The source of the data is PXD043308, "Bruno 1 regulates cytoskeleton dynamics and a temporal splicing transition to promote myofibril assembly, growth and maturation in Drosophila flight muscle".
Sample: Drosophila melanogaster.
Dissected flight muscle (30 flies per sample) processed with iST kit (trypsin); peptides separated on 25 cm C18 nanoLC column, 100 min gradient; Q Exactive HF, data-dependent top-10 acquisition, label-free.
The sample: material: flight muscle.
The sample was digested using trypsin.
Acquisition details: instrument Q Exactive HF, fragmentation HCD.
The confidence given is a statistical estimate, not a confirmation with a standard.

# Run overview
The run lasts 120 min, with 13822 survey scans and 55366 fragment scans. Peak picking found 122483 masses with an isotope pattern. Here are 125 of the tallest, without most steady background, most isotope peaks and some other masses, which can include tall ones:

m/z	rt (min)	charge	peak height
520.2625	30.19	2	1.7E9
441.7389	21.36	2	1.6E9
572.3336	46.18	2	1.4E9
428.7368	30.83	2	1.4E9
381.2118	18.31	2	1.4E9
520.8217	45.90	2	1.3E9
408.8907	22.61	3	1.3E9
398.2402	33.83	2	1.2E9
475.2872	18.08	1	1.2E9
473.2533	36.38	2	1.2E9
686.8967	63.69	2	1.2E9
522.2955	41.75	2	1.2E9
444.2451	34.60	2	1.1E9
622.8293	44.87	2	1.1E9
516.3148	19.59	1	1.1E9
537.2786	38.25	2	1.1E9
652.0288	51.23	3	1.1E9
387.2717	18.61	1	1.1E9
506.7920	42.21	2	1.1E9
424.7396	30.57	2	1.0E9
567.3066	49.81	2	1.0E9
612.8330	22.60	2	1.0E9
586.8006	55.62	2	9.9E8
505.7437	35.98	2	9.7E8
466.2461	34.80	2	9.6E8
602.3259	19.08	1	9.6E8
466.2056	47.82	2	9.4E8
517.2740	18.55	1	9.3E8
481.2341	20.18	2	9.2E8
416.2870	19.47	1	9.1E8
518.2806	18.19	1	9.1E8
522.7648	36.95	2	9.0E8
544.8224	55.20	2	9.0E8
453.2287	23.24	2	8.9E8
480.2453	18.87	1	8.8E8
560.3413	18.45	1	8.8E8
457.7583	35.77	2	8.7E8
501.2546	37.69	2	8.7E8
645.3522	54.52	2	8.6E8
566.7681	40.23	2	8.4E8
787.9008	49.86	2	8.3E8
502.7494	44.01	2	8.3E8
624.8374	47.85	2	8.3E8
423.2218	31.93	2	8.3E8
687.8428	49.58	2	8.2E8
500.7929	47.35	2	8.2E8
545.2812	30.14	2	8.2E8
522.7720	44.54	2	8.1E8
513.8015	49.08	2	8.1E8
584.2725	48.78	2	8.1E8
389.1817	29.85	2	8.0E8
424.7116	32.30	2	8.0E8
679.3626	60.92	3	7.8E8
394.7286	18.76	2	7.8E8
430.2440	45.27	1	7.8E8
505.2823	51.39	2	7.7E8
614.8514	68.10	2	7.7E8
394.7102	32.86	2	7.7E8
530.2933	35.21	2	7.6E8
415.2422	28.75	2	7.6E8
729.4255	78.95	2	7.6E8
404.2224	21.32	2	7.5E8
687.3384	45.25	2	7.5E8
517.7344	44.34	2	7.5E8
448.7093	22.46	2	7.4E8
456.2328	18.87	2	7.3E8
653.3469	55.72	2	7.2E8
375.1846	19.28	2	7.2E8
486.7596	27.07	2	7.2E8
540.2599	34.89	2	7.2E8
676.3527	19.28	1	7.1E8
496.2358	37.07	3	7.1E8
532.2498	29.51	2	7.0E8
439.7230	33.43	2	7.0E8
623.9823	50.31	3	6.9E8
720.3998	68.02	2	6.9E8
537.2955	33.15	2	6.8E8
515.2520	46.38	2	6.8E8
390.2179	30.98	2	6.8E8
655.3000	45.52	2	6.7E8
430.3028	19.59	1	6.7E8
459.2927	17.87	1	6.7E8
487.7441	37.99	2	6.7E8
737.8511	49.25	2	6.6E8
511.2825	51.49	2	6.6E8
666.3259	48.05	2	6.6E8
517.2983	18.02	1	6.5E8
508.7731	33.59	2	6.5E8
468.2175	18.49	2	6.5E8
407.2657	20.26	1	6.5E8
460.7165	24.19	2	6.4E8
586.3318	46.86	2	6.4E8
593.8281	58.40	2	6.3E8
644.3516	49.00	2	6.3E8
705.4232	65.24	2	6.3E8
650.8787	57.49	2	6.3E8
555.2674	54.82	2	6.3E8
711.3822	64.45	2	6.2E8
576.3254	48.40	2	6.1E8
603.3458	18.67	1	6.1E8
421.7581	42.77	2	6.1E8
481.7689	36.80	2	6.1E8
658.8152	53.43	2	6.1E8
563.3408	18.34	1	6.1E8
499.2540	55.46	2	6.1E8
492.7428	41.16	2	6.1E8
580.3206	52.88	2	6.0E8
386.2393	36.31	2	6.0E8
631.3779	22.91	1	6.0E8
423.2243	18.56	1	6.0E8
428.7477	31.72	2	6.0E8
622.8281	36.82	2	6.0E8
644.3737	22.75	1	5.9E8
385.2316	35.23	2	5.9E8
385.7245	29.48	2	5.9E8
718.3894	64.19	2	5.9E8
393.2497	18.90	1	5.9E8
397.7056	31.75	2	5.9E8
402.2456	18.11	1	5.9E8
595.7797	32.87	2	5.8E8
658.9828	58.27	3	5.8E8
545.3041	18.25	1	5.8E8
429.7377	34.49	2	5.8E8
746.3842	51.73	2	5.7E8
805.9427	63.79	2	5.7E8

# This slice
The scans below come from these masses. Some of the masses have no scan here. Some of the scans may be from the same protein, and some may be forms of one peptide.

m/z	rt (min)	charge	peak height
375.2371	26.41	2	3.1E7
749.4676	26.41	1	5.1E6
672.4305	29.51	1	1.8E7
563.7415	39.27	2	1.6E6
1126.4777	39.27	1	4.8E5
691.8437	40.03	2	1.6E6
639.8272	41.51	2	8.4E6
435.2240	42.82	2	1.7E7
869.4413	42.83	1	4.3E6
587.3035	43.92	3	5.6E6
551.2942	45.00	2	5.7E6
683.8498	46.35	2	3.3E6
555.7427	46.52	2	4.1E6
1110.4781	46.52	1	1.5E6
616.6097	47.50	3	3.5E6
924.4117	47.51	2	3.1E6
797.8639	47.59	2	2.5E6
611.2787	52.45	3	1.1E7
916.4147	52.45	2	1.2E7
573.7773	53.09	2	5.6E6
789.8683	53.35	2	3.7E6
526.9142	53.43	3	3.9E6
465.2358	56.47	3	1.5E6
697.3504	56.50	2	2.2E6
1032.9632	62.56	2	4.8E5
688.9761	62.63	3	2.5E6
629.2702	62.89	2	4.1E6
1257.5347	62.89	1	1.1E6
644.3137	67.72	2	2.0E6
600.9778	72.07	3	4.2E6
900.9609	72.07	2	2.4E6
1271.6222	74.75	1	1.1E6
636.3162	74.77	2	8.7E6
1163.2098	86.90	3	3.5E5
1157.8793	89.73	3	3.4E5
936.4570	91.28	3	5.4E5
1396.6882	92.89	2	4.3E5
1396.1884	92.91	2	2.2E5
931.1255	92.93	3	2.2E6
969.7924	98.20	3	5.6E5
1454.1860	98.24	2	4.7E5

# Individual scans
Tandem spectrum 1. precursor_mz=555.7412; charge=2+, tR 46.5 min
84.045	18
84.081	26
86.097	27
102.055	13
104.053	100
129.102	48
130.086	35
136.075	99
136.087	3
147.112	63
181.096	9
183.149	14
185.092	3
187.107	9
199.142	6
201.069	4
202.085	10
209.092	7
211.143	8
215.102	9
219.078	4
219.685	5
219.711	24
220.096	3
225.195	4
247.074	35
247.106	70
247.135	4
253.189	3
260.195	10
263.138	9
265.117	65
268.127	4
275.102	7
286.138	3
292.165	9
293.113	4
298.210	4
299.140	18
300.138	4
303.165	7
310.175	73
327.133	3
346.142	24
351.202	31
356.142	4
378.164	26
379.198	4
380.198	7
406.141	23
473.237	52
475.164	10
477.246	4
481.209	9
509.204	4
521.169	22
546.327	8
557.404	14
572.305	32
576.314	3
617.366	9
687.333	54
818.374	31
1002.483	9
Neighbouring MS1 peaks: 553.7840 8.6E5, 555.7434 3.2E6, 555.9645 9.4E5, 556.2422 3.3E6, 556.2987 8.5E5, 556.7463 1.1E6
Annotation: immonium E-H2O 84.045, immonium K-NH3 84.081, a1 102.055, immonium M 104.053, y1-H2O 129.102, y1-NH3 130.086, immonium Y 136.075, y1 147.112, int. DV-CO 187.107, int. DV 215.102, int. MD-CO 219.078, int. MD 247.074, int. VY 263.138, a2 265.117, b2-H2O 275.102, y2-H2O 292.165, b2 293.113, int. YY-CO 299.140, y2 310.175, int. YY 327.133, int. MDV 346.142, int. DVY 378.164, b3-H2O 406.141, y3 473.237, int. YMDV 509.204, b4-H2O 521.169, y4 572.305, y5 687.333, y6 818.374
Likeliest peptide: EYMDVYYK [highly likely, 90%]
Protein: Larval serum protein 1 beta chain (Lsp1beta, P11996)

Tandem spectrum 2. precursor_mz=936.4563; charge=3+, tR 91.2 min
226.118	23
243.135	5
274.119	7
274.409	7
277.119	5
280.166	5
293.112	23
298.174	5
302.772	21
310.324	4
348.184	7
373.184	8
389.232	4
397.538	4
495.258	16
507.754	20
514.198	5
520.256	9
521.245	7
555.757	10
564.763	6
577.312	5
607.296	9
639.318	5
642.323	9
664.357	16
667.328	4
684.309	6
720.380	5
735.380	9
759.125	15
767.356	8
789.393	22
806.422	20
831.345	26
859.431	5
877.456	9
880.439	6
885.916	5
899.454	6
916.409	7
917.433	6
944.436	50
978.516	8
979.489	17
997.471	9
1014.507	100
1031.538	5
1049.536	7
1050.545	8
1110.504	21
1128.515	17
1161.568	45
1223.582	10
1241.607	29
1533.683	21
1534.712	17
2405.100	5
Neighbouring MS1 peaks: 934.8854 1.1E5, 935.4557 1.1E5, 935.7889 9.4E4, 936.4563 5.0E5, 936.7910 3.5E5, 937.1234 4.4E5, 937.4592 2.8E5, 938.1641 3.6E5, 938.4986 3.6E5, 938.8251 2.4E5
Annotation: int. PQ 226.118, int. EI 243.135, int. LPS-H2O 280.166, int. YE 293.112, int. LPS 298.174, y3 348.184, int. FPQ 373.184, y4 495.258, y8(2+) 507.754, b4 514.198, int. FPQF 520.256, b9(2+) 521.245, b10-H2O(2+) 555.757, b10(2+) 564.763, y5 642.323, int. PQFFF 667.328, b6 684.309, b13(2+) 767.356, y6 789.393, b7 831.345, y7-H2O 899.454, b8 944.436, y8-NH3 997.471, y8 1014.507, b10-H2O 1110.504, b10 1128.515, y9 1161.568, b11-H2O 1223.582, b11 1241.607, b13 1533.683
Likeliest peptide: NDFHGLM(ox)LPSIYEIFPQFFFNSK [almost certain, 99%]
Protein: Larval serum protein 1 beta chain (Lsp1beta, P11996)

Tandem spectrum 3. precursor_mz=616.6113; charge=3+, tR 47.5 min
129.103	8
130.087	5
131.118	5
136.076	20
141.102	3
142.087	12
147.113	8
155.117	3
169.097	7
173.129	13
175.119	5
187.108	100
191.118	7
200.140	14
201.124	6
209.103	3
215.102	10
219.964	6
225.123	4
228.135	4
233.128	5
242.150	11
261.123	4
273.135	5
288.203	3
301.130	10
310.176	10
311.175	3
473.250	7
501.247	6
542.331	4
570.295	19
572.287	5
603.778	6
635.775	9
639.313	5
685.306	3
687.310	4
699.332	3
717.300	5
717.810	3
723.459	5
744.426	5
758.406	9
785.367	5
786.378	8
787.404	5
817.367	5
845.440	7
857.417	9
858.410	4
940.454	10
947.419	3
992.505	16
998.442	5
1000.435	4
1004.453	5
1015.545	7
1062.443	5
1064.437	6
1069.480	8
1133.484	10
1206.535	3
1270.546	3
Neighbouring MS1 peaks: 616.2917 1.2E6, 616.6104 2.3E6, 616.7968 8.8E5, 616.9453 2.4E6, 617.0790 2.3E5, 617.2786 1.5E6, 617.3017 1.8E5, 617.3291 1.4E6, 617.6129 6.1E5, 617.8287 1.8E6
Annotation: y1-H2O 129.103, y1-NH3 130.087, immonium Y 136.076, y1 147.113, int. SI-CO 173.129, a2 187.108, int. SI 201.124, int. HA 209.103, b2 215.102, int. PY-CO 233.128, int. PY 261.123, int. YH-CO 273.135, int. YH 301.130, y2 310.176, int. SIYH 501.247, y4 570.295, y10-CH4SO(2+) 603.778, y10(2+) 635.775, y11-CH4SO(2+) 685.306, y5 699.332, y11(2+) 717.300, y13-CH4SO(2+) 785.367, b7 786.378, y13(2+) 817.367, y7 947.419, y8-CH4SO 998.442, y8 1062.443, y9-CH4SO 1069.480, y9 1133.484, y10 1270.546
Likeliest peptide: DVSIYHADTM(ox)EPYYK [almost certain, 99%]
Protein: Larval serum protein 1 beta chain (Lsp1beta, P11996)

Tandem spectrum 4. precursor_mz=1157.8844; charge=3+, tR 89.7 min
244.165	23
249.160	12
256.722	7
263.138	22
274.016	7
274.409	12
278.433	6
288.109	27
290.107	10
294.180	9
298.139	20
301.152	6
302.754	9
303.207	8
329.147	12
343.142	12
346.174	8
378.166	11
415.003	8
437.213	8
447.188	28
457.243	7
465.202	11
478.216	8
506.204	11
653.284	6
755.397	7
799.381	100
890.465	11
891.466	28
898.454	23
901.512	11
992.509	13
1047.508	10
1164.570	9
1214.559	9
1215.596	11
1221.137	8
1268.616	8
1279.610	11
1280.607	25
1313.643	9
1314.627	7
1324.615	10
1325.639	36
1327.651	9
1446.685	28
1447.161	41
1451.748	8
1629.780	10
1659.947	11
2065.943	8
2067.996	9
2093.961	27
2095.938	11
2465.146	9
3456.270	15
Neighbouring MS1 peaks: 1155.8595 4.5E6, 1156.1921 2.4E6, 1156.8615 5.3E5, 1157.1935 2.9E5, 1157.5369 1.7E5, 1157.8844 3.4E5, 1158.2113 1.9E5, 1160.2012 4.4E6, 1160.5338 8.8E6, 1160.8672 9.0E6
Annotation: b2 263.138, y2 294.180, int. PNM 343.142, b3 378.166, b4-H2O 447.188, y3 457.243, b4 465.202, int. PNMY 506.204, y6 799.381, y7 898.454, y19(2+) 1214.559, b11-H2O 1268.616, y21(2+) 1324.615, y23(2+) 1446.685
Likeliest peptide: YVDSLPFGYPFDRAIDEYEFFVPNMYFK via the M+2 peak [highly likely, 90%]
Protein: Larval serum protein 1 beta chain (Lsp1beta, P11996)

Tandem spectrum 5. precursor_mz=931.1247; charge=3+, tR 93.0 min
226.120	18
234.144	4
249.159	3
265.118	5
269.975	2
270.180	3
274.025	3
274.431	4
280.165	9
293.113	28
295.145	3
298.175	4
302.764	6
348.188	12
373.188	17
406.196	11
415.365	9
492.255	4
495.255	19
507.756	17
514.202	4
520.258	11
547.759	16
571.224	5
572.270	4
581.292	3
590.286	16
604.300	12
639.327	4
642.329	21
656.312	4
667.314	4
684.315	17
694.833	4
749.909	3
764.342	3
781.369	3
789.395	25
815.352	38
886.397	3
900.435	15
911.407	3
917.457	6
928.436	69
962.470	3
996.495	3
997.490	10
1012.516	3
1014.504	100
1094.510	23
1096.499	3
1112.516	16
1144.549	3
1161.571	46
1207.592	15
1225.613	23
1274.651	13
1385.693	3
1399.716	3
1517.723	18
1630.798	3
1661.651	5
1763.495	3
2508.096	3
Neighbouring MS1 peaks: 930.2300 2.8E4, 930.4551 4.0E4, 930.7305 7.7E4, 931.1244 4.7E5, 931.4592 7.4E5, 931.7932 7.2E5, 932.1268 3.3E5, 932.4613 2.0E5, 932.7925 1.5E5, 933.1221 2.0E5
Compared with scan 2, this peptide measures about 15.99 Da lighter. The peaks in common include that scan's b6, y3, y4, y5, y6, y8, y8(2+) and y9. Moved by the same mass: scan 2's b7 to 815.352, b8 to 928.436, b10 to 1112.516, b11 to 1225.613.
Annotation: int. PQ 226.120, y2 234.144, int. YE-CO 265.118, int. LPS-H2O 280.165, int. YE 293.113, int. FF 295.145, int. LPS 298.175, y3 348.188, int. FPQ 373.188, int. IYE 406.196, y4 495.255, y8(2+) 507.756, b4 514.202, int. FPQF 520.258, b10-H2O(2+) 547.759, b5 571.224, y9(2+) 581.292, int. PSIYE 590.286, b11-H2O(2+) 604.300, y5 642.329, a6 656.312, b6 684.315, b12(2+) 694.833, int. PQFFFN 781.369, y6 789.395, b7 815.352, y7-NH3 900.435, b8-NH3 911.407, y7 917.457, b8 928.436, y8-H2O 996.495, y8-NH3 997.490, y8 1014.504, b10-H2O 1094.510, b10 1112.516, y9-NH3 1144.549, y9 1161.571, b11-H2O 1207.592, b11 1225.613, y10 1274.651, y11-H2O 1385.693, b13 1517.723, b14 1630.798
Likeliest peptide: NDFHGLMLPSIYEIFPQFFFNSK [almost certain, 99%]
Protein: Larval serum protein 1 beta chain (Lsp1beta, P11996)

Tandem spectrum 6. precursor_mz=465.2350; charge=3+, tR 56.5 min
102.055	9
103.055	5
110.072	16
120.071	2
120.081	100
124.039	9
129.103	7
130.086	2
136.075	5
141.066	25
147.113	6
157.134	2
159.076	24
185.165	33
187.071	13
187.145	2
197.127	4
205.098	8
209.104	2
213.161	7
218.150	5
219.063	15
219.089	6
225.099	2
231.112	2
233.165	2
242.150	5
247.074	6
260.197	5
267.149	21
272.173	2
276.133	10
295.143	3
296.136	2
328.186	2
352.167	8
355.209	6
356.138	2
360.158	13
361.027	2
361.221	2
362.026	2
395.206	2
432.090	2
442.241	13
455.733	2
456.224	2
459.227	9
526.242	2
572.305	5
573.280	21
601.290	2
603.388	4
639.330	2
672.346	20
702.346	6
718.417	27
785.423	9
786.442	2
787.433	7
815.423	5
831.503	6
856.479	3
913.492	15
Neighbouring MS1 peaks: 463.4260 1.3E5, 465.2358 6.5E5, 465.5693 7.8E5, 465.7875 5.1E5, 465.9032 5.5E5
Annotation: immonium E 102.055, immonium H 110.072, immonium F 120.081, y1-H2O 129.103, y1-NH3 130.086, y1 147.113, a2 159.076, b2 187.071, int. FG 205.098, int. HA 209.104, y2 218.150, int. SH 225.099, int. GAL 242.150, int. FF-CO 267.149, int. FGA 276.133, int. FF 295.143, int. SHA 296.136, int. FFG 352.167, y3 355.209, int. MSH 356.138, y4 442.241, prec-H2O(3+) 459.227, y5 573.280, y6 672.346, y8 856.479, y9 913.492
Likeliest peptide: GEFFGALVMSHAK [almost certain, 99%]
Protein: Larval serum protein 1 beta chain (Lsp1beta, P11996)
Another precursor seems to contribute: VIDMLVIK (2+), giving b2 213.161, y2 260.197, b3 328.186, y5 603.388, y6 718.417, y7 831.503

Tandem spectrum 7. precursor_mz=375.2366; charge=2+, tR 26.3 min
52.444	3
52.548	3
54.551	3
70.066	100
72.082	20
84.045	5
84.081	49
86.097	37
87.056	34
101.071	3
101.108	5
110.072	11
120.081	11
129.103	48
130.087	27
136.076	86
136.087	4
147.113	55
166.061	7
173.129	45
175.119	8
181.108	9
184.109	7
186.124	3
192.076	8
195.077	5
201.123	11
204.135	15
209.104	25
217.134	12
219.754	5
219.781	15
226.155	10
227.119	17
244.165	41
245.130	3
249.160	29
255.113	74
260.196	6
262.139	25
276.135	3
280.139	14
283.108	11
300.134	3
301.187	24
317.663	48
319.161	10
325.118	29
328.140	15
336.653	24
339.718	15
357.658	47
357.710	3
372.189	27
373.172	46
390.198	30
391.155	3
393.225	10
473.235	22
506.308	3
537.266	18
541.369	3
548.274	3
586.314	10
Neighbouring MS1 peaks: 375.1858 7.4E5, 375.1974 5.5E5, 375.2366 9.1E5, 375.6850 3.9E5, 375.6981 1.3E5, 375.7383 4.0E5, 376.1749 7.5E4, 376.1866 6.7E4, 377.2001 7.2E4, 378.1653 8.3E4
Annotation: immonium P 70.066, immonium K-NH3 84.081, immonium L/I 86.097, immonium K 101.108, immonium H 110.072, y1-H2O 129.103, y1-NH3 130.087, y1 147.113, a2 181.108, b2 209.104, y2-H2O 226.155, y2 244.165, b3 280.139, y6(2+) 339.718, b4 393.225, b5 506.308, y5 541.369
Likeliest peptide: AHALLPK [almost certain, 99%]
Protein: Larval serum protein 1 beta chain (Lsp1beta, P11996) (or a close relative)

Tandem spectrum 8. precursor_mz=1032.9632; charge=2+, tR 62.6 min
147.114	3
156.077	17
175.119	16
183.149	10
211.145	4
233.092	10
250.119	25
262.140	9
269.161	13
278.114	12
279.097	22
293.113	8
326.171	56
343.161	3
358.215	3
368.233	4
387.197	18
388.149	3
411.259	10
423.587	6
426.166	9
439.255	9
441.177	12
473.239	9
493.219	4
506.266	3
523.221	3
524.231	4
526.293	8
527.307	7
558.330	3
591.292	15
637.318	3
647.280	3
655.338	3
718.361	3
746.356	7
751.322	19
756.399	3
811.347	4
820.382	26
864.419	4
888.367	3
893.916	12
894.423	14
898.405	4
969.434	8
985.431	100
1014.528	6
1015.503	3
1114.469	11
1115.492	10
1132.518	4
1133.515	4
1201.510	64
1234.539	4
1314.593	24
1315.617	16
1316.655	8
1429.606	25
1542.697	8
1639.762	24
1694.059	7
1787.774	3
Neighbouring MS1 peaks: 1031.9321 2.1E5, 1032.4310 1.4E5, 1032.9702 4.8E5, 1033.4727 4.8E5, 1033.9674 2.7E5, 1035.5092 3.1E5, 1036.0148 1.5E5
Annotation: y1 175.119, int. PL-CO 183.149, int. PL 211.145, b2 279.097, int. PLD 326.171, int. FPL 358.215, y3 387.197, b3 426.166, int. PLDI 439.255, int. DFPL 473.239, y8(2+) 493.219, b4 523.221, y5 591.292, b6 751.322, y14(2+) 820.382, b7 864.419, y7 888.367, y15(2+) 893.916, y15(2+) 13C 894.423, y8 985.431, y9 1114.469, y10 1201.510, b11 1314.593, y12 1429.606, y13 1542.697, y14 1639.762
Likeliest peptide: YDFPLDISEPHC(cam)GFPDR [almost certain, 99%]
Protein: Larval serum protein 1 beta chain (Lsp1beta, P11996)

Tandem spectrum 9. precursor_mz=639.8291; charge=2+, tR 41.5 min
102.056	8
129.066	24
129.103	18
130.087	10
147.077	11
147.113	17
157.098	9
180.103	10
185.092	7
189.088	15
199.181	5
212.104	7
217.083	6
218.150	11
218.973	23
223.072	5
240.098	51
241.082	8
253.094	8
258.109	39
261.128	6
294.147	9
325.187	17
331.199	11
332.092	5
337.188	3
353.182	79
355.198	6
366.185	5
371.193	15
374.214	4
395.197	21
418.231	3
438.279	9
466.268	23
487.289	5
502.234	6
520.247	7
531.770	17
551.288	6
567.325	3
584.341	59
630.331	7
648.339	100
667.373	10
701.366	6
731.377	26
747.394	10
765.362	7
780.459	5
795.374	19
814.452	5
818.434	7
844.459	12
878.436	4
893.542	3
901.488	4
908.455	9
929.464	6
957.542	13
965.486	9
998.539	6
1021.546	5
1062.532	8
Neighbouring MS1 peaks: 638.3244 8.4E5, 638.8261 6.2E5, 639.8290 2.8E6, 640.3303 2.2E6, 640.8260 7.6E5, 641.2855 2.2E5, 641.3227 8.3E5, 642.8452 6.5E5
Annotation: a1 102.056, y1-H2O 129.103, y1-NH3 130.087, y1 147.113, int. GV 157.098, b2-H2O 240.098, b2-NH3 241.082, b2 258.109, int. LM(ox) 261.128, y2 294.147, y3-CH4SO 331.199, b3-H2O 353.182, int. PGVT 355.198, b3 371.193, int. LLM(ox) 374.214, y3 395.197, b4-H2O 466.268, y5-CH4SO 487.289, int. PGVTM(ox) 502.234, y5 551.288, y6-CH4SO 584.341, y6-H2O 630.331, y6 648.339, y7-CH4SO 731.377, y7 795.374, y8-CH4SO 844.459, y8 908.455, y9-CH4SO 957.542, y9 1021.546
Likeliest peptide: EQLLM(ox)PGVTM(ox)K [almost certain, 99%]
Protein: Larval serum protein 1 beta chain (Lsp1beta, P11996)

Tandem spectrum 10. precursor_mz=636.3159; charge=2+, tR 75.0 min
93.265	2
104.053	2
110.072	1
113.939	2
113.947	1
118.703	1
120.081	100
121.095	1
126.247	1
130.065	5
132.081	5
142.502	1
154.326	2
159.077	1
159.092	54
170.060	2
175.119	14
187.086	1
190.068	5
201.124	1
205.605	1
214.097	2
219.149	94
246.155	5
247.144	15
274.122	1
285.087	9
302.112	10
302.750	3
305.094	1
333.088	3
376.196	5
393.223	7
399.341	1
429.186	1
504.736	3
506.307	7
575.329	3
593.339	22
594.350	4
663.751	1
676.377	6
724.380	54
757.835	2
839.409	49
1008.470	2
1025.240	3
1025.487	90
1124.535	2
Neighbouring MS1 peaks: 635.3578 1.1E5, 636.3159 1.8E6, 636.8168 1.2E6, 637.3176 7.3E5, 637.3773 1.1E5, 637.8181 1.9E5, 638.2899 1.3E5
Annotation: immonium M 104.053, immonium F 120.081, immonium W 159.092, y1 175.119, int. SL 201.124, a2 219.149, y2 246.155, b2 247.144, int. WD 302.112, y3-NH3 376.196, y3 393.223, y8-NH3(2+) 504.736, y4 506.307, y5-H2O 575.329, y5 593.339, y6 724.380, y7 839.409, b8-H2O 1008.470, y8 1025.487
Likeliest peptide: FVWDMSLFAR [almost certain, 99%]
Protein: Larval serum protein 1 beta chain (Lsp1beta, P11996)

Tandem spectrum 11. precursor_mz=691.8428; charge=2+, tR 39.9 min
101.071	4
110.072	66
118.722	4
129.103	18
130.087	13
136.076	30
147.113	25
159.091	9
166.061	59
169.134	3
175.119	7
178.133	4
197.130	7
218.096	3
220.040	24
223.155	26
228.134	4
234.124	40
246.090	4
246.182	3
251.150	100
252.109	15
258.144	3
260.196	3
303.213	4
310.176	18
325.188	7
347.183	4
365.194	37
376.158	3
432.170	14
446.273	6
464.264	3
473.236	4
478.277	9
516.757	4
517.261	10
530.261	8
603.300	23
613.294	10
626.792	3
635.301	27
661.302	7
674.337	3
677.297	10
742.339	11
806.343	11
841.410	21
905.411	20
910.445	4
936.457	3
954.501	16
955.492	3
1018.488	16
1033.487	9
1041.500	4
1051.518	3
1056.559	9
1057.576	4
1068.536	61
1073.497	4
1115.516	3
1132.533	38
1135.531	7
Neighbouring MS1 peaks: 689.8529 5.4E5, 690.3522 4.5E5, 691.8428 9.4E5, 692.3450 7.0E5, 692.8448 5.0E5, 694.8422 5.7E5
Annotation: immonium H 110.072, y1-H2O 129.103, y1-NH3 130.087, immonium Y 136.076, y1 147.113, a2 223.155, int. NI 228.134, b2 251.150, int. HN 252.109, y2 310.176, b3-H2O 347.183, b3 365.194, int. HNIV 464.264, y3 473.236, b4 478.277, y4 530.261, y10-CH4SO(2+) 603.300, y5-CH4SO 613.294, y10-NH3(2+) 626.792, y10(2+) 635.301, y5 677.297, y6-CH4SO 742.339, y6 806.343, y7-CH4SO 841.410, y7 905.411, b8 910.445, y8 1018.488, y9-CH4SO 1068.536, y9-NH3 1115.516, y9 1132.533
Likeliest peptide: IHNIVEM(ox)GYYK [almost certain, 99%]
Protein: Larval serum protein 1 beta chain (Lsp1beta, P11996)

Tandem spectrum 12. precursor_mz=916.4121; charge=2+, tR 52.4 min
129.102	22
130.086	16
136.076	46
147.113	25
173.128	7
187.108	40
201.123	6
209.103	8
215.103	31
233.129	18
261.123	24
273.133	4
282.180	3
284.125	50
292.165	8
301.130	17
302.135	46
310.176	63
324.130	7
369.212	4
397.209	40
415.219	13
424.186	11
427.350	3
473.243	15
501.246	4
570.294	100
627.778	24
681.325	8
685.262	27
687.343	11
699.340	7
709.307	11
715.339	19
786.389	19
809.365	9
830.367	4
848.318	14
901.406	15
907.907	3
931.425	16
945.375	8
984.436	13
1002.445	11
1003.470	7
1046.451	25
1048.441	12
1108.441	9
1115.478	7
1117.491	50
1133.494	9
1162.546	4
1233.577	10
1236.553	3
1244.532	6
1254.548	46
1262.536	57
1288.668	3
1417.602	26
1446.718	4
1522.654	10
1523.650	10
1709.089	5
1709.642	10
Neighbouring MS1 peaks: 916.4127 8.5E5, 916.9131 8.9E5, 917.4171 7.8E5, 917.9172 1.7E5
Relative to scan 3, this peptide measures about 16.00 Da lighter. Recurring here: that scan's b2, y1, y2, y4 and y5. Shifted by that mass, divided by the ion's charge: that scan's y7 to 931.425, y8 to 1046.451, y9 to 1117.491, y10 to 1254.548, y10(2+) to 627.778.
Annotation: y1-H2O 129.102, y1-NH3 130.086, immonium Y 136.076, y1 147.113, int. SI-CO 173.128, a2 187.108, int. SI 201.123, int. HA 209.103, b2 215.103, int. PY-CO 233.129, int. PY 261.123, int. YH-CO 273.133, b3-H2O 284.125, y2-H2O 292.165, int. YH 301.130, b3 302.135, y2 310.176, int. HAD 324.130, b4-H2O 397.209, b4 415.219, int. PYY 424.186, y3 473.243, int. SIYH 501.246, y4 570.294, y10(2+) 627.778, y5-H2O 681.325, a6 687.343, y5 699.340, y11(2+) 709.307, b6 715.339, y13(2+) 809.365, b8 901.406, prec-NH3(2+) 907.907, y7 931.425, b9-H2O 984.436, b9 1002.445, y8 1046.451, b10-H2O 1115.478, y9 1117.491, b10 1133.494, b11-H2O 1244.532, y10 1254.548, b11 1262.536, y11 1417.602, b13 1522.654, b13 13C 1523.650
Likeliest peptide: DVSIYHADTMEPYYK [almost certain, 99%]
Protein: Larval serum protein 1 beta chain (Lsp1beta, P11996)

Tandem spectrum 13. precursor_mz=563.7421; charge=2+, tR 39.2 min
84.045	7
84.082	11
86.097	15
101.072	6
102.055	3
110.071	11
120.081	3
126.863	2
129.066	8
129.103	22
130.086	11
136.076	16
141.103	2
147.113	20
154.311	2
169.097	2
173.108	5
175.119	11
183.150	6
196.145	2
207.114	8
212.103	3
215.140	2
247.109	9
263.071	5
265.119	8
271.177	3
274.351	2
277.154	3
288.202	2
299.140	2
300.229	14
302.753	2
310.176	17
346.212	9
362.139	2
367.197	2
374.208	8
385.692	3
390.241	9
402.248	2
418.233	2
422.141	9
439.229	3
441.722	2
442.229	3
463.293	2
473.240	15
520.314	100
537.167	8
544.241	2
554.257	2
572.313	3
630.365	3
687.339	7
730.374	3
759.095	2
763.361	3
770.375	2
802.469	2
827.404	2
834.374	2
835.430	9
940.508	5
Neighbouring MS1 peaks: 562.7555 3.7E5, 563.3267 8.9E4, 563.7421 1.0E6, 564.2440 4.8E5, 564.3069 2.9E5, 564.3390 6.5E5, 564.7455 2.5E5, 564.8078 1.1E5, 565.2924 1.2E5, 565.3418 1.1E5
Compared with scan 1, this peptide measures about 16.00 Da heavier. The peaks in common include that scan's y1, y2, y3, y4 and y5. Shifted by that mass: scan 1's y6 to 834.374.
Annotation: immonium E-H2O 84.045, immonium K-NH3 84.082, a1 102.055, y1-H2O 129.103, y1-NH3 130.086, immonium Y 136.076, y1 147.113, a2 265.119, y2 310.176, int. M(ox)DV 362.139, b3-H2O 422.141, y3 473.240, b4-H2O 537.167, y4 572.313, y5 687.339, y6-CH4SO 770.375, y6 834.374
Likeliest peptide: EYM(ox)DVYYK [almost certain, 99%]
Protein: Larval serum protein 1 beta chain (Lsp1beta, P11996)

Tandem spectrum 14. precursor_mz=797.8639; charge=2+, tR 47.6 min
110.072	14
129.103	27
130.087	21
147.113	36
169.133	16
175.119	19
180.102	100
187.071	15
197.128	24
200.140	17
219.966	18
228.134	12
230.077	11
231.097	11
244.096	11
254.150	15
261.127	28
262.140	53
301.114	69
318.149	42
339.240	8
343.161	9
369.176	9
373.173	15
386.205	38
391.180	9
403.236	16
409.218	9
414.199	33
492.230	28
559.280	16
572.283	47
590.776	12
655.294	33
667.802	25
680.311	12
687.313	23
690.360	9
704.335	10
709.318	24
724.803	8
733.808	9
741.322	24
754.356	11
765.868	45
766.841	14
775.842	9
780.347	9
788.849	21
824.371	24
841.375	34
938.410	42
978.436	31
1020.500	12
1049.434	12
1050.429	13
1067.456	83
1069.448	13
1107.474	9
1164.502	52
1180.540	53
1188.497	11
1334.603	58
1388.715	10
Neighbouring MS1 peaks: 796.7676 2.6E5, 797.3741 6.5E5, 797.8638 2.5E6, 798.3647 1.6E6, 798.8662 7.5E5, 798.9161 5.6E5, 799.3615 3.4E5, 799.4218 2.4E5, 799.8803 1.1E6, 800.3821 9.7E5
Annotation: immonium H 110.072, y1-H2O 129.103, y1-NH3 130.087, y1 147.113, b2-CH4SO 197.128, int. GLG 228.134, b3-CH4SO 254.150, b2 261.127, y2 262.140, b3 318.149, y3-H2O 373.173, y3 391.180, y4 492.230, y5 655.294, y11(2+) 667.802, b7-CH4SO 690.360, y12-CH4SO(2+) 709.318, y12(2+) 741.322, b7 754.356, prec-CH4SO(2+) 765.868, y6 841.375, y7 978.436, y8 1107.474, y9 1164.502, y11 1334.603
Likeliest peptide: LM(ox)GLGEHWYTEDK [almost certain, 99%]
Protein: Larval serum protein 1 beta chain (Lsp1beta, P11996)

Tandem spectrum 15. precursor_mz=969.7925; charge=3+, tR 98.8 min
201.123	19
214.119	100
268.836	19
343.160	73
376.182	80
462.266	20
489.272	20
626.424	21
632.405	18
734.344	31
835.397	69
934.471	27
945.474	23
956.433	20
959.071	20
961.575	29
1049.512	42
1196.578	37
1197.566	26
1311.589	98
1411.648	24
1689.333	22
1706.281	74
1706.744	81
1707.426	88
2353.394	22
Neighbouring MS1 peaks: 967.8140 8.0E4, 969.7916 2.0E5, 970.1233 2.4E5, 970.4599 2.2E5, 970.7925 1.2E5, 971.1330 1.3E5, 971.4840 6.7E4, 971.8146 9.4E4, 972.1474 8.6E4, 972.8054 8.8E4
Annotation: int. VT 201.123, b2 214.119, b3 343.160, y3 376.182, y4 489.272, y6 734.344, y7 835.397, y8 934.471, y9 1049.512, y10 1196.578, y11 1311.589
Likeliest peptide: NVEVSDLTTYFDLVDFDVTNMLNDK [highly likely, 90%]
Protein: Larval serum protein 1 beta chain (Lsp1beta, P11996)

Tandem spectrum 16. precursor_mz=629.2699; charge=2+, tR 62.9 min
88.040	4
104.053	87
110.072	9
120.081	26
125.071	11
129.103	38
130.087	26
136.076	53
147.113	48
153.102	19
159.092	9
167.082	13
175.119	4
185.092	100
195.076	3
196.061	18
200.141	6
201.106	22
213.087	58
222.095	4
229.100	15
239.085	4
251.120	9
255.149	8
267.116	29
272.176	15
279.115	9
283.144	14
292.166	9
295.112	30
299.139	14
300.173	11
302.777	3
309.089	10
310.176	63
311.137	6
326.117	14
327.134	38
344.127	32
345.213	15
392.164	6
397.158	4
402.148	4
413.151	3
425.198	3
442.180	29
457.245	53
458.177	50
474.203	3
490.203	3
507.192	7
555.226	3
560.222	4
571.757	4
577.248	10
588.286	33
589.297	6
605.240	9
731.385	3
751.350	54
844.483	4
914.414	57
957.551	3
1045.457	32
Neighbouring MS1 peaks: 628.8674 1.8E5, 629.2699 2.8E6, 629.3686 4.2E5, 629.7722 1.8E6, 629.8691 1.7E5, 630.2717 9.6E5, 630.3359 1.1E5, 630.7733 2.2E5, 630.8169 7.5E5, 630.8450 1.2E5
Annotation: a1 88.040, immonium M 104.053, immonium F 120.081, y1-H2O 129.103, y1-NH3 130.087, immonium Y 136.076, y1 147.113, a2 185.092, b2-H2O 195.076, int. PM-CO 201.106, b2 213.087, int. PM 229.100, int. MF-CO 251.120, int. MY-CO 267.116, int. MF 279.115, int. FY-CO 283.144, y2-H2O 292.166, int. MY 295.112, int. YY-CO 299.139, y2 310.176, int. FY 311.137, b3-H2O 326.117, int. YY 327.134, b3 344.127, int. PMY 392.164, int. YMF 442.180, y3 457.245, int. MYY 458.177, b4 507.192, int. PMYY 555.226, y8(2+) 571.757, y4 588.286, int. YYMF 605.240, y5 751.350, y6 914.414, y7 1045.457
Likeliest peptide: DPMYYMFYK [almost certain, 99%]
Protein: Larval serum protein 1 beta chain (Lsp1beta, P11996)

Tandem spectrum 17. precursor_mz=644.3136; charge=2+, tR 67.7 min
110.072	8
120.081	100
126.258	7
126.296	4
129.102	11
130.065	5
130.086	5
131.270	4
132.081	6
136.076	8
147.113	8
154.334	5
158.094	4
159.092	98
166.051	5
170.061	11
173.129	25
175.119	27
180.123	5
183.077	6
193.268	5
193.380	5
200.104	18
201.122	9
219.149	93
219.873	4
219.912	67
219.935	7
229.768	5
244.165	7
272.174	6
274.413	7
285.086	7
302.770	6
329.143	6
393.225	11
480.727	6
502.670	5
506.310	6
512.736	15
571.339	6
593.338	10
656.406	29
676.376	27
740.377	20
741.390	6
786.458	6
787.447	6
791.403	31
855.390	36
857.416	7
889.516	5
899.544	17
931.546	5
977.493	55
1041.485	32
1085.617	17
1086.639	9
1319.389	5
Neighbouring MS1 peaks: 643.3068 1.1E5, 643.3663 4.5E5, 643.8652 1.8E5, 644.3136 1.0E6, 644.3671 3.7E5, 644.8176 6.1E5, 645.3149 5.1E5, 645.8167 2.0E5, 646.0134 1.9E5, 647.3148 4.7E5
Compared with scan 10, the neutral mass is about 16.00 Da heavier. Shared peaks include scan 10's y1, y3, y4 and y5. Moved by the same mass: that scan's y6 to 740.377, y8 to 1041.485.
Annotation: immonium F 120.081, y1-NH3 158.094, immonium W 159.092, int. SL-CO 173.129, y1 175.119, int. SL 201.122, a2 219.149, y3 393.225, y4 506.310, y8-NH3(2+) 512.736, y5 593.338, y6-CH4SO 676.376, y6 740.377, y7-CH4SO 791.403, y8 1041.485
Likeliest peptide: FVWDM(ox)SLFAR [almost certain, 99%]
Protein: Larval serum protein 1 beta chain (Lsp1beta, P11996)

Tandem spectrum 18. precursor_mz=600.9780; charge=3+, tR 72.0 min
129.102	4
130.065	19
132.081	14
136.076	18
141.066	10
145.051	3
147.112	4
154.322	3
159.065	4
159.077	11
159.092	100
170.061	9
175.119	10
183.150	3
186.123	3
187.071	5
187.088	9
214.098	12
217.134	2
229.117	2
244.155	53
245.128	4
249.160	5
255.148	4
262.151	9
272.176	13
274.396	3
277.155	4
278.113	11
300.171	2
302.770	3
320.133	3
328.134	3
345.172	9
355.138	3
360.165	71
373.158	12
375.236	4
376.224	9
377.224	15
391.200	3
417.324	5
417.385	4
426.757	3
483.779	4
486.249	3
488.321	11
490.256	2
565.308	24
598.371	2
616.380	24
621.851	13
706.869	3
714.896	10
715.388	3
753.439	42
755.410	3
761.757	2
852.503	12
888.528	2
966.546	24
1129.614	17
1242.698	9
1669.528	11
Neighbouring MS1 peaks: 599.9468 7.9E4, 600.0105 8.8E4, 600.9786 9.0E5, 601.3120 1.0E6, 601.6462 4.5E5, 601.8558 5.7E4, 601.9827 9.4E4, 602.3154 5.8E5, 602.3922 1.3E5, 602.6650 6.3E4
Annotation: immonium Y 136.076, a2 159.077, immonium W 159.092, y1 175.119, b2 187.071, y2-NH3 245.128, int. LY-CO 249.160, y2 262.151, int. WL-CO 272.176, int. LY 277.155, int. YN 278.113, int. WL 300.171, b3-H2O 355.138, y3 375.236, y6(2+) 377.224, int. LYN 391.200, y7(2+) 426.757, y8(2+) 483.779, int. WWL 486.249, y4 488.321, y9(2+) 565.308, y5-H2O 598.371, y5 616.380, y10(2+) 621.851, y11(2+) 714.896, y6 753.439, y7 852.503, y8 966.546, y9 1129.614, y10 1242.698
Likeliest peptide: GEWWLYNVHQLLSR [almost certain, 99%]
Protein: Larval serum protein 1 beta chain (Lsp1beta, P11996) (or a close relative)

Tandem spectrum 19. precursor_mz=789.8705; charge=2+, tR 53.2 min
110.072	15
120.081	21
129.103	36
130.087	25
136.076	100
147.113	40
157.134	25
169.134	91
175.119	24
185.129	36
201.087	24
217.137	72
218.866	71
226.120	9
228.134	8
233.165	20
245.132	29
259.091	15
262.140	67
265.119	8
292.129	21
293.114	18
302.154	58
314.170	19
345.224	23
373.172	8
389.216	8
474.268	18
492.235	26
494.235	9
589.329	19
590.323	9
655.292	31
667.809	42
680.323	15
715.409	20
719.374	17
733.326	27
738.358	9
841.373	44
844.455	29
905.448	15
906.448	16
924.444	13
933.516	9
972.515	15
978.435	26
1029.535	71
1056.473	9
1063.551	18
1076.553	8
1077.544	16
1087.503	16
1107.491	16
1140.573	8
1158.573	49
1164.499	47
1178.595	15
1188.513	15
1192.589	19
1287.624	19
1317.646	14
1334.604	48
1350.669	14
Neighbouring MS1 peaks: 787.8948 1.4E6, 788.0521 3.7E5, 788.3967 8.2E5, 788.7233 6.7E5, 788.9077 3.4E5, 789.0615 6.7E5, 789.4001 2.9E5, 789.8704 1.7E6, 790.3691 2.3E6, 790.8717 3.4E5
Relative to scan 14, this peptide measures about 15.99 Da lighter. Shared peaks include scan 14's y2, y4, y5, y6, y7, y9, y11 and y11(2+). Shifted by that mass, divided by the ion's charge: that scan's b2 to 245.132, b3 to 302.154, b7 to 738.358, y12(2+) to 733.326.
Annotation: immonium H 110.072, y1-H2O 129.103, y1-NH3 130.087, immonium Y 136.076, y1 147.113, a2 217.137, int. GLG 228.134, b2 245.132, y2 262.140, int. YT 265.119, b3 302.154, y3-H2O 373.172, y4 492.235, y5 655.292, y11(2+) 667.809, y12(2+) 733.326, b7 738.358, y6 841.373, b8 924.444, y7 978.435, b9 1087.503, y9 1164.499, y11 1334.604
Likeliest peptide: LMGLGEHWYTEDK [almost certain, 99%]
Protein: Larval serum protein 1 beta chain (Lsp1beta, P11996)

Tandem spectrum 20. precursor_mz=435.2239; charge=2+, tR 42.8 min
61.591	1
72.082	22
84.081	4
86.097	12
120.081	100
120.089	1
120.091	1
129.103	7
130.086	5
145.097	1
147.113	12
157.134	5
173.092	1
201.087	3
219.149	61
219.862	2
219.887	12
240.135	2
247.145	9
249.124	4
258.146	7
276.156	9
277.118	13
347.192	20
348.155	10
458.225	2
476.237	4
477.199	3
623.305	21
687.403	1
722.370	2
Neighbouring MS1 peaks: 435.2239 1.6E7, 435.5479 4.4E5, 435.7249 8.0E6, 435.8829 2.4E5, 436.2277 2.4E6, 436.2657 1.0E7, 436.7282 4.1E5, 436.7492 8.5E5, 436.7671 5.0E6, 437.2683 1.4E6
Annotation: immonium V 72.082, immonium K-NH3 84.081, immonium F 120.081, y1-H2O 129.103, y1-NH3 130.086, y1 147.113, int. EA-CO 173.092, int. EA 201.087, a2 219.149, b2 247.145, int. FE-CO 249.124, y2-H2O 258.146, y2 276.156, int. FE 277.118, y3 347.192, int. FEA 348.155, y4-H2O 458.225, y4 476.237, int. FEAE 477.199, y5 623.305, y6 722.370
Likeliest peptide: FVFEAEK [almost certain, 99%]
Protein: Larval serum protein 1 beta chain (Lsp1beta, P11996)

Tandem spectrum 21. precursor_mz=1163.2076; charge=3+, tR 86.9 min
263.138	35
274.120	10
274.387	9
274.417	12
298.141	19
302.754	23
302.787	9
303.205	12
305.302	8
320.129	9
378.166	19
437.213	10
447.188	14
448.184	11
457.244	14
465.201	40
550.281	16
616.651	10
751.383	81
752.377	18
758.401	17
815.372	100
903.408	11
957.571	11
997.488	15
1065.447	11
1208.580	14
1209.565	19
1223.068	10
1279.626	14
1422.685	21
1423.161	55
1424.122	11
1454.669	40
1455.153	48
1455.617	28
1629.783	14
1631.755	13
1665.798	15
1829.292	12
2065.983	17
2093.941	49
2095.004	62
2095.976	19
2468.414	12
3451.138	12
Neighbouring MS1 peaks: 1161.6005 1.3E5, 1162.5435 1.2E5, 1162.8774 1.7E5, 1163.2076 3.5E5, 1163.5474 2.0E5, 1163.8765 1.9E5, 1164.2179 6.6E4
Annotation: b2 263.138, b3 378.166, b4-H2O 447.188, y3 457.244, b4 465.201, y6 815.372, y9 1208.580, y23(2+) 1454.669
Likeliest peptide: YVDSLPFGYPFDRAIDEYEFFVPNM(ox)YFK via the M+2 peak [highly likely, 90%]
Protein: Larval serum protein 1 beta chain (Lsp1beta, P11996)

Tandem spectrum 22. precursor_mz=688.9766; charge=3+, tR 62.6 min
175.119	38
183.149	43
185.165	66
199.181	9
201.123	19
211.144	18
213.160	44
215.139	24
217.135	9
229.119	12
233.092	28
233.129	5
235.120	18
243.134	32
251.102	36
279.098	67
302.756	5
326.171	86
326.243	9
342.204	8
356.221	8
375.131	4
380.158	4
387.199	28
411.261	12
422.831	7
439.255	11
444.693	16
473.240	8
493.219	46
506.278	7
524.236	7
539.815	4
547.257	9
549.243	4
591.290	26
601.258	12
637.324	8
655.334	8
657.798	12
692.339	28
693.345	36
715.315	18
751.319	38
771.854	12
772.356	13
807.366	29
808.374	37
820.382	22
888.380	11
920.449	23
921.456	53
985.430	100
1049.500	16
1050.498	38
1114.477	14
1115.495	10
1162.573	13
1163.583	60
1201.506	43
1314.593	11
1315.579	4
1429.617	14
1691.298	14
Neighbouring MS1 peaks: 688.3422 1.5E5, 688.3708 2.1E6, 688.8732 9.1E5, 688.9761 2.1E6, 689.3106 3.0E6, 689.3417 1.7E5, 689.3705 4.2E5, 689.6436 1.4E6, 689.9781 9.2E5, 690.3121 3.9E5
The same neutral mass as scan 8, in a different charge state and at about the same time. Recurring here: that scan's y5, y7, y8, y8(2+), y9, y10, y12 and y14(2+).
Annotation: y1 175.119, a2 251.102, b2 279.098, int. PLD 326.171, int. LDI 342.204, y3 387.199, int. PLDI 439.255, y7(2+) 444.693, int. DFPL 473.240, y8(2+) 493.219, y14(3+) 547.257, y5 591.290, y10(2+) 601.258, int. PLDISE 655.334, b11(2+) 657.798, y12(2+) 715.315, y13(2+) 771.854, y13(2+) 13C 772.356, y14(2+) 820.382, y7 888.380, y8 985.430, y9 1114.477, y10 1201.506, b11 1314.593, y12 1429.617
Likeliest peptide: YDFPLDISEPHC(cam)GFPDR [almost certain, 99%]
Protein: Larval serum protein 1 beta chain (Lsp1beta, P11996)
Another precursor seems to contribute: LVLELDGETVMR (2+), giving b2 213.160, b3 326.243, y4 506.278, y6 692.339, y7 807.366, y8 920.449, y9 1049.500, y10 1162.573

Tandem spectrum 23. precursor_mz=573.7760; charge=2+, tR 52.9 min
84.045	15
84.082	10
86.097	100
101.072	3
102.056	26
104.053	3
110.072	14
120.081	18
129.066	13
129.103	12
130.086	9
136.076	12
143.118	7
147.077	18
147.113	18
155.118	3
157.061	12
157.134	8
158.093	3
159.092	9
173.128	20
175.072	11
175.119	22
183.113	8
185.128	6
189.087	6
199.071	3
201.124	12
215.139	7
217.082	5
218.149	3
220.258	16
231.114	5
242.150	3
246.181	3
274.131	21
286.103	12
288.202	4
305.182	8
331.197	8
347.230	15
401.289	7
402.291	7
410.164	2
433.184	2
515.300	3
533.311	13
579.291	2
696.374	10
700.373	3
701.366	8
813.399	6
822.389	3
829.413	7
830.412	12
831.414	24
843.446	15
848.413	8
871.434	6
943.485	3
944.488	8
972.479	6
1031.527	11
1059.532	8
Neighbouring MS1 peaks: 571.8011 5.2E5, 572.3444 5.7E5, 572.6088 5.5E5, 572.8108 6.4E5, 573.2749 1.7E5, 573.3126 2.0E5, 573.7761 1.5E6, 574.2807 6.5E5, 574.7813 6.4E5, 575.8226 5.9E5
Annotation: immonium E-H2O 84.045, immonium K-NH3 84.082, immonium E 102.056, immonium F 120.081, y1-H2O 129.103, y1-NH3 130.086, immonium Y 136.076, a2 147.077, y1 147.113, b2-H2O 157.061, immonium W 159.092, b2 175.072, y2 246.181, b3-H2O 286.103, y3 347.230, y4-H2O 515.300, y4 533.311, y5 696.374, y6 843.446, y7 972.479
Likeliest peptide: SSEFYWTVK [almost certain, 99%]
Protein: Larval serum protein 1 beta chain (Lsp1beta, P11996)

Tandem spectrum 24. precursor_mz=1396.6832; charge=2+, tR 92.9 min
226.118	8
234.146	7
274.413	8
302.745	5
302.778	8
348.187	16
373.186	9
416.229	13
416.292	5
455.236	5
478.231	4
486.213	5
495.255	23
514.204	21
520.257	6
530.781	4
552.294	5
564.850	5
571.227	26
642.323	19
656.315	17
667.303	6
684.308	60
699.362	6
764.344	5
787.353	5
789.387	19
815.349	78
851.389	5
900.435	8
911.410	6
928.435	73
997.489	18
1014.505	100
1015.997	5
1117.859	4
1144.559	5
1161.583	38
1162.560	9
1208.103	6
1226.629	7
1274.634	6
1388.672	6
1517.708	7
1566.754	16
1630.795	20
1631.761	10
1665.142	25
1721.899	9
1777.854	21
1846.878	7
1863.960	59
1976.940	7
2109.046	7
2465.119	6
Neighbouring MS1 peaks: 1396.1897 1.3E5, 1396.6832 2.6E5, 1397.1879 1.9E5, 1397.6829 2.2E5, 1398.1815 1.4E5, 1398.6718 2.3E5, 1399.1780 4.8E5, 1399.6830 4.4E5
Annotation: int. PQ 226.118, y2 234.146, y3 348.187, int. FPQ 373.186, y4-NH3 478.231, a4 486.213, y4 495.255, b4 514.204, int. FPQF 520.257, b5 571.227, y5 642.323, a6 656.315, b6 684.308, a7 787.353, y6 789.387, b7 815.349, y7-NH3 900.435, b8-NH3 911.410, b8 928.435, y8-NH3 997.489, y8 1014.505, y9-NH3 1144.559, y9 1161.583, y20(2+) 1208.103, b12 1388.672, b13 1517.708, y12 1566.754, b14 1630.795, b15 1777.854, y15-NH3 1846.878
Likeliest peptide: NDFHGLMLPSIYEIFPQFFFNSK via the M+1 peak [almost certain, 99%]
Protein: Larval serum protein 1 beta chain (Lsp1beta, P11996)

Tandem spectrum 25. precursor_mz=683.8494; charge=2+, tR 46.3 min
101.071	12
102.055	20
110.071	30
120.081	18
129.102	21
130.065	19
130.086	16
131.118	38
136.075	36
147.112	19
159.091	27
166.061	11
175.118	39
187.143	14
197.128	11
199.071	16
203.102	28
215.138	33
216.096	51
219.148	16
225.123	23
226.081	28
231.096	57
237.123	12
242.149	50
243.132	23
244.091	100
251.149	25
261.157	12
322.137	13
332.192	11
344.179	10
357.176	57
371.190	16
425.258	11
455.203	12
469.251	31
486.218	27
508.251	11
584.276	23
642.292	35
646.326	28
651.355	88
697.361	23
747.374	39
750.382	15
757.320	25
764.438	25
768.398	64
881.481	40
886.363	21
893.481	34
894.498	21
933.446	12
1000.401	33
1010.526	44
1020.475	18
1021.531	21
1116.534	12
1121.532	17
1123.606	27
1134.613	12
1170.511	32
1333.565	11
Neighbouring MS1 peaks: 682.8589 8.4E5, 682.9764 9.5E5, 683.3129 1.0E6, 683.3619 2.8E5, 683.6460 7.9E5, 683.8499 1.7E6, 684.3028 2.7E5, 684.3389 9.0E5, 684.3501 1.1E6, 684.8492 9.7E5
Annotation: immonium E 102.055, immonium H 110.071, y1-H2O 129.102, y1-NH3 130.086, immonium Y 136.075, y1 147.112, b2 251.149, y9 1116.534
Likeliest peptide: IHNIVEMGYYK [about even, 45%]
Protein: Larval serum protein 1 beta chain (Lsp1beta, P11996), if the peptide is right

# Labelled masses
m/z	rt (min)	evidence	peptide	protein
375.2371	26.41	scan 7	AHALLPK	Lsp1beta (or a close relative)
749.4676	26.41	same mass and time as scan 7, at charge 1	AHALLPK	Lsp1beta (or a close relative)
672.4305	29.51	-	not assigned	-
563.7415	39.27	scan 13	EYM(ox)DVYYK	Lsp1beta
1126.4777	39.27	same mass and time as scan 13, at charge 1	EYM(ox)DVYYK	Lsp1beta
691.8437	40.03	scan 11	IHNIVEM(ox)GYYK	Lsp1beta
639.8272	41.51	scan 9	EQLLM(ox)PGVTM(ox)K	Lsp1beta
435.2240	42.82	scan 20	FVFEAEK	Lsp1beta
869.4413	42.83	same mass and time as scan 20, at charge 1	FVFEAEK	Lsp1beta
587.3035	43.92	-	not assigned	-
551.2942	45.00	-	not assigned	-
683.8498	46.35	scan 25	IHNIVEMGYYK (only a guess)	Lsp1beta, if the peptide is right
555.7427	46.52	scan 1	EYMDVYYK	Lsp1beta
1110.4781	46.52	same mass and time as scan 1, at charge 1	EYMDVYYK	Lsp1beta
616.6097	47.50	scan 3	DVSIYHADTM(ox)EPYYK	Lsp1beta
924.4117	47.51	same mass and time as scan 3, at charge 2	DVSIYHADTM(ox)EPYYK	Lsp1beta
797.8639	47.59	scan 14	LM(ox)GLGEHWYTEDK	Lsp1beta
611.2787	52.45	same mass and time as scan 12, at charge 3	DVSIYHADTMEPYYK	Lsp1beta
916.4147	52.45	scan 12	DVSIYHADTMEPYYK	Lsp1beta
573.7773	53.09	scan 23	SSEFYWTVK	Lsp1beta
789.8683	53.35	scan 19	LMGLGEHWYTEDK	Lsp1beta
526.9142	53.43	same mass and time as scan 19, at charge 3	LMGLGEHWYTEDK	Lsp1beta
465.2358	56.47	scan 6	GEFFGALVMSHAK	Lsp1beta
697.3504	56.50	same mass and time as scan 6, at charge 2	GEFFGALVMSHAK	Lsp1beta
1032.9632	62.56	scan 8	YDFPLDISEPHC(cam)GFPDR	Lsp1beta
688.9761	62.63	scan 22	YDFPLDISEPHC(cam)GFPDR	Lsp1beta
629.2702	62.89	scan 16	DPMYYMFYK	Lsp1beta
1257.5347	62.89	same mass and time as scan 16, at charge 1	DPMYYMFYK	Lsp1beta
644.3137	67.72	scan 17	FVWDM(ox)SLFAR	Lsp1beta
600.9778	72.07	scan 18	GEWWLYNVHQLLSR	Lsp1beta (or a close relative)
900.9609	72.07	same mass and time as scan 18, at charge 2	GEWWLYNVHQLLSR	Lsp1beta (or a close relative)
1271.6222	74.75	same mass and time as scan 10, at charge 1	FVWDMSLFAR	Lsp1beta
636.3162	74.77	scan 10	FVWDMSLFAR	Lsp1beta
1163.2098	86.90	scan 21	YVDSLPFGYPFDRAIDEYEFFVPNM(ox)YFK via the M+2 peak	Lsp1beta
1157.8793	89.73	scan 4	YVDSLPFGYPFDRAIDEYEFFVPNMYFK via the M+2 peak	Lsp1beta
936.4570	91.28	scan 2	NDFHGLM(ox)LPSIYEIFPQFFFNSK	Lsp1beta
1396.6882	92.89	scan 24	NDFHGLMLPSIYEIFPQFFFNSK via the M+1 peak	Lsp1beta
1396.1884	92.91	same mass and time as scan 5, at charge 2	NDFHGLMLPSIYEIFPQFFFNSK	Lsp1beta
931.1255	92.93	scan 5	NDFHGLMLPSIYEIFPQFFFNSK	Lsp1beta
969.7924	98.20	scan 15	NVEVSDLTTYFDLVDFDVTNMLNDK	Lsp1beta
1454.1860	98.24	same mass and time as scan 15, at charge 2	NVEVSDLTTYFDLVDFDVTNMLNDK	Lsp1beta

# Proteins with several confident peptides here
- Scans 1, 2, 3, 4, 5, 6, 7, 8, 9, 10, 11, 12, 13, 14, 15, 16, 17, 18, 19, 20, 21, 22, 23 and 24: 16 peptides of Larval serum protein 1 beta chain (Lsp1beta, P11996). These scans cover residues 85-104, 150-179, 194-201, 230-242, 324-337, 403-413, 482-490, 509-544, 552-561, 631-639, 659-675 and 722-764 of its 789 residues. 2 of the peptides could also come from a close relative. Scan 25 may belong here too.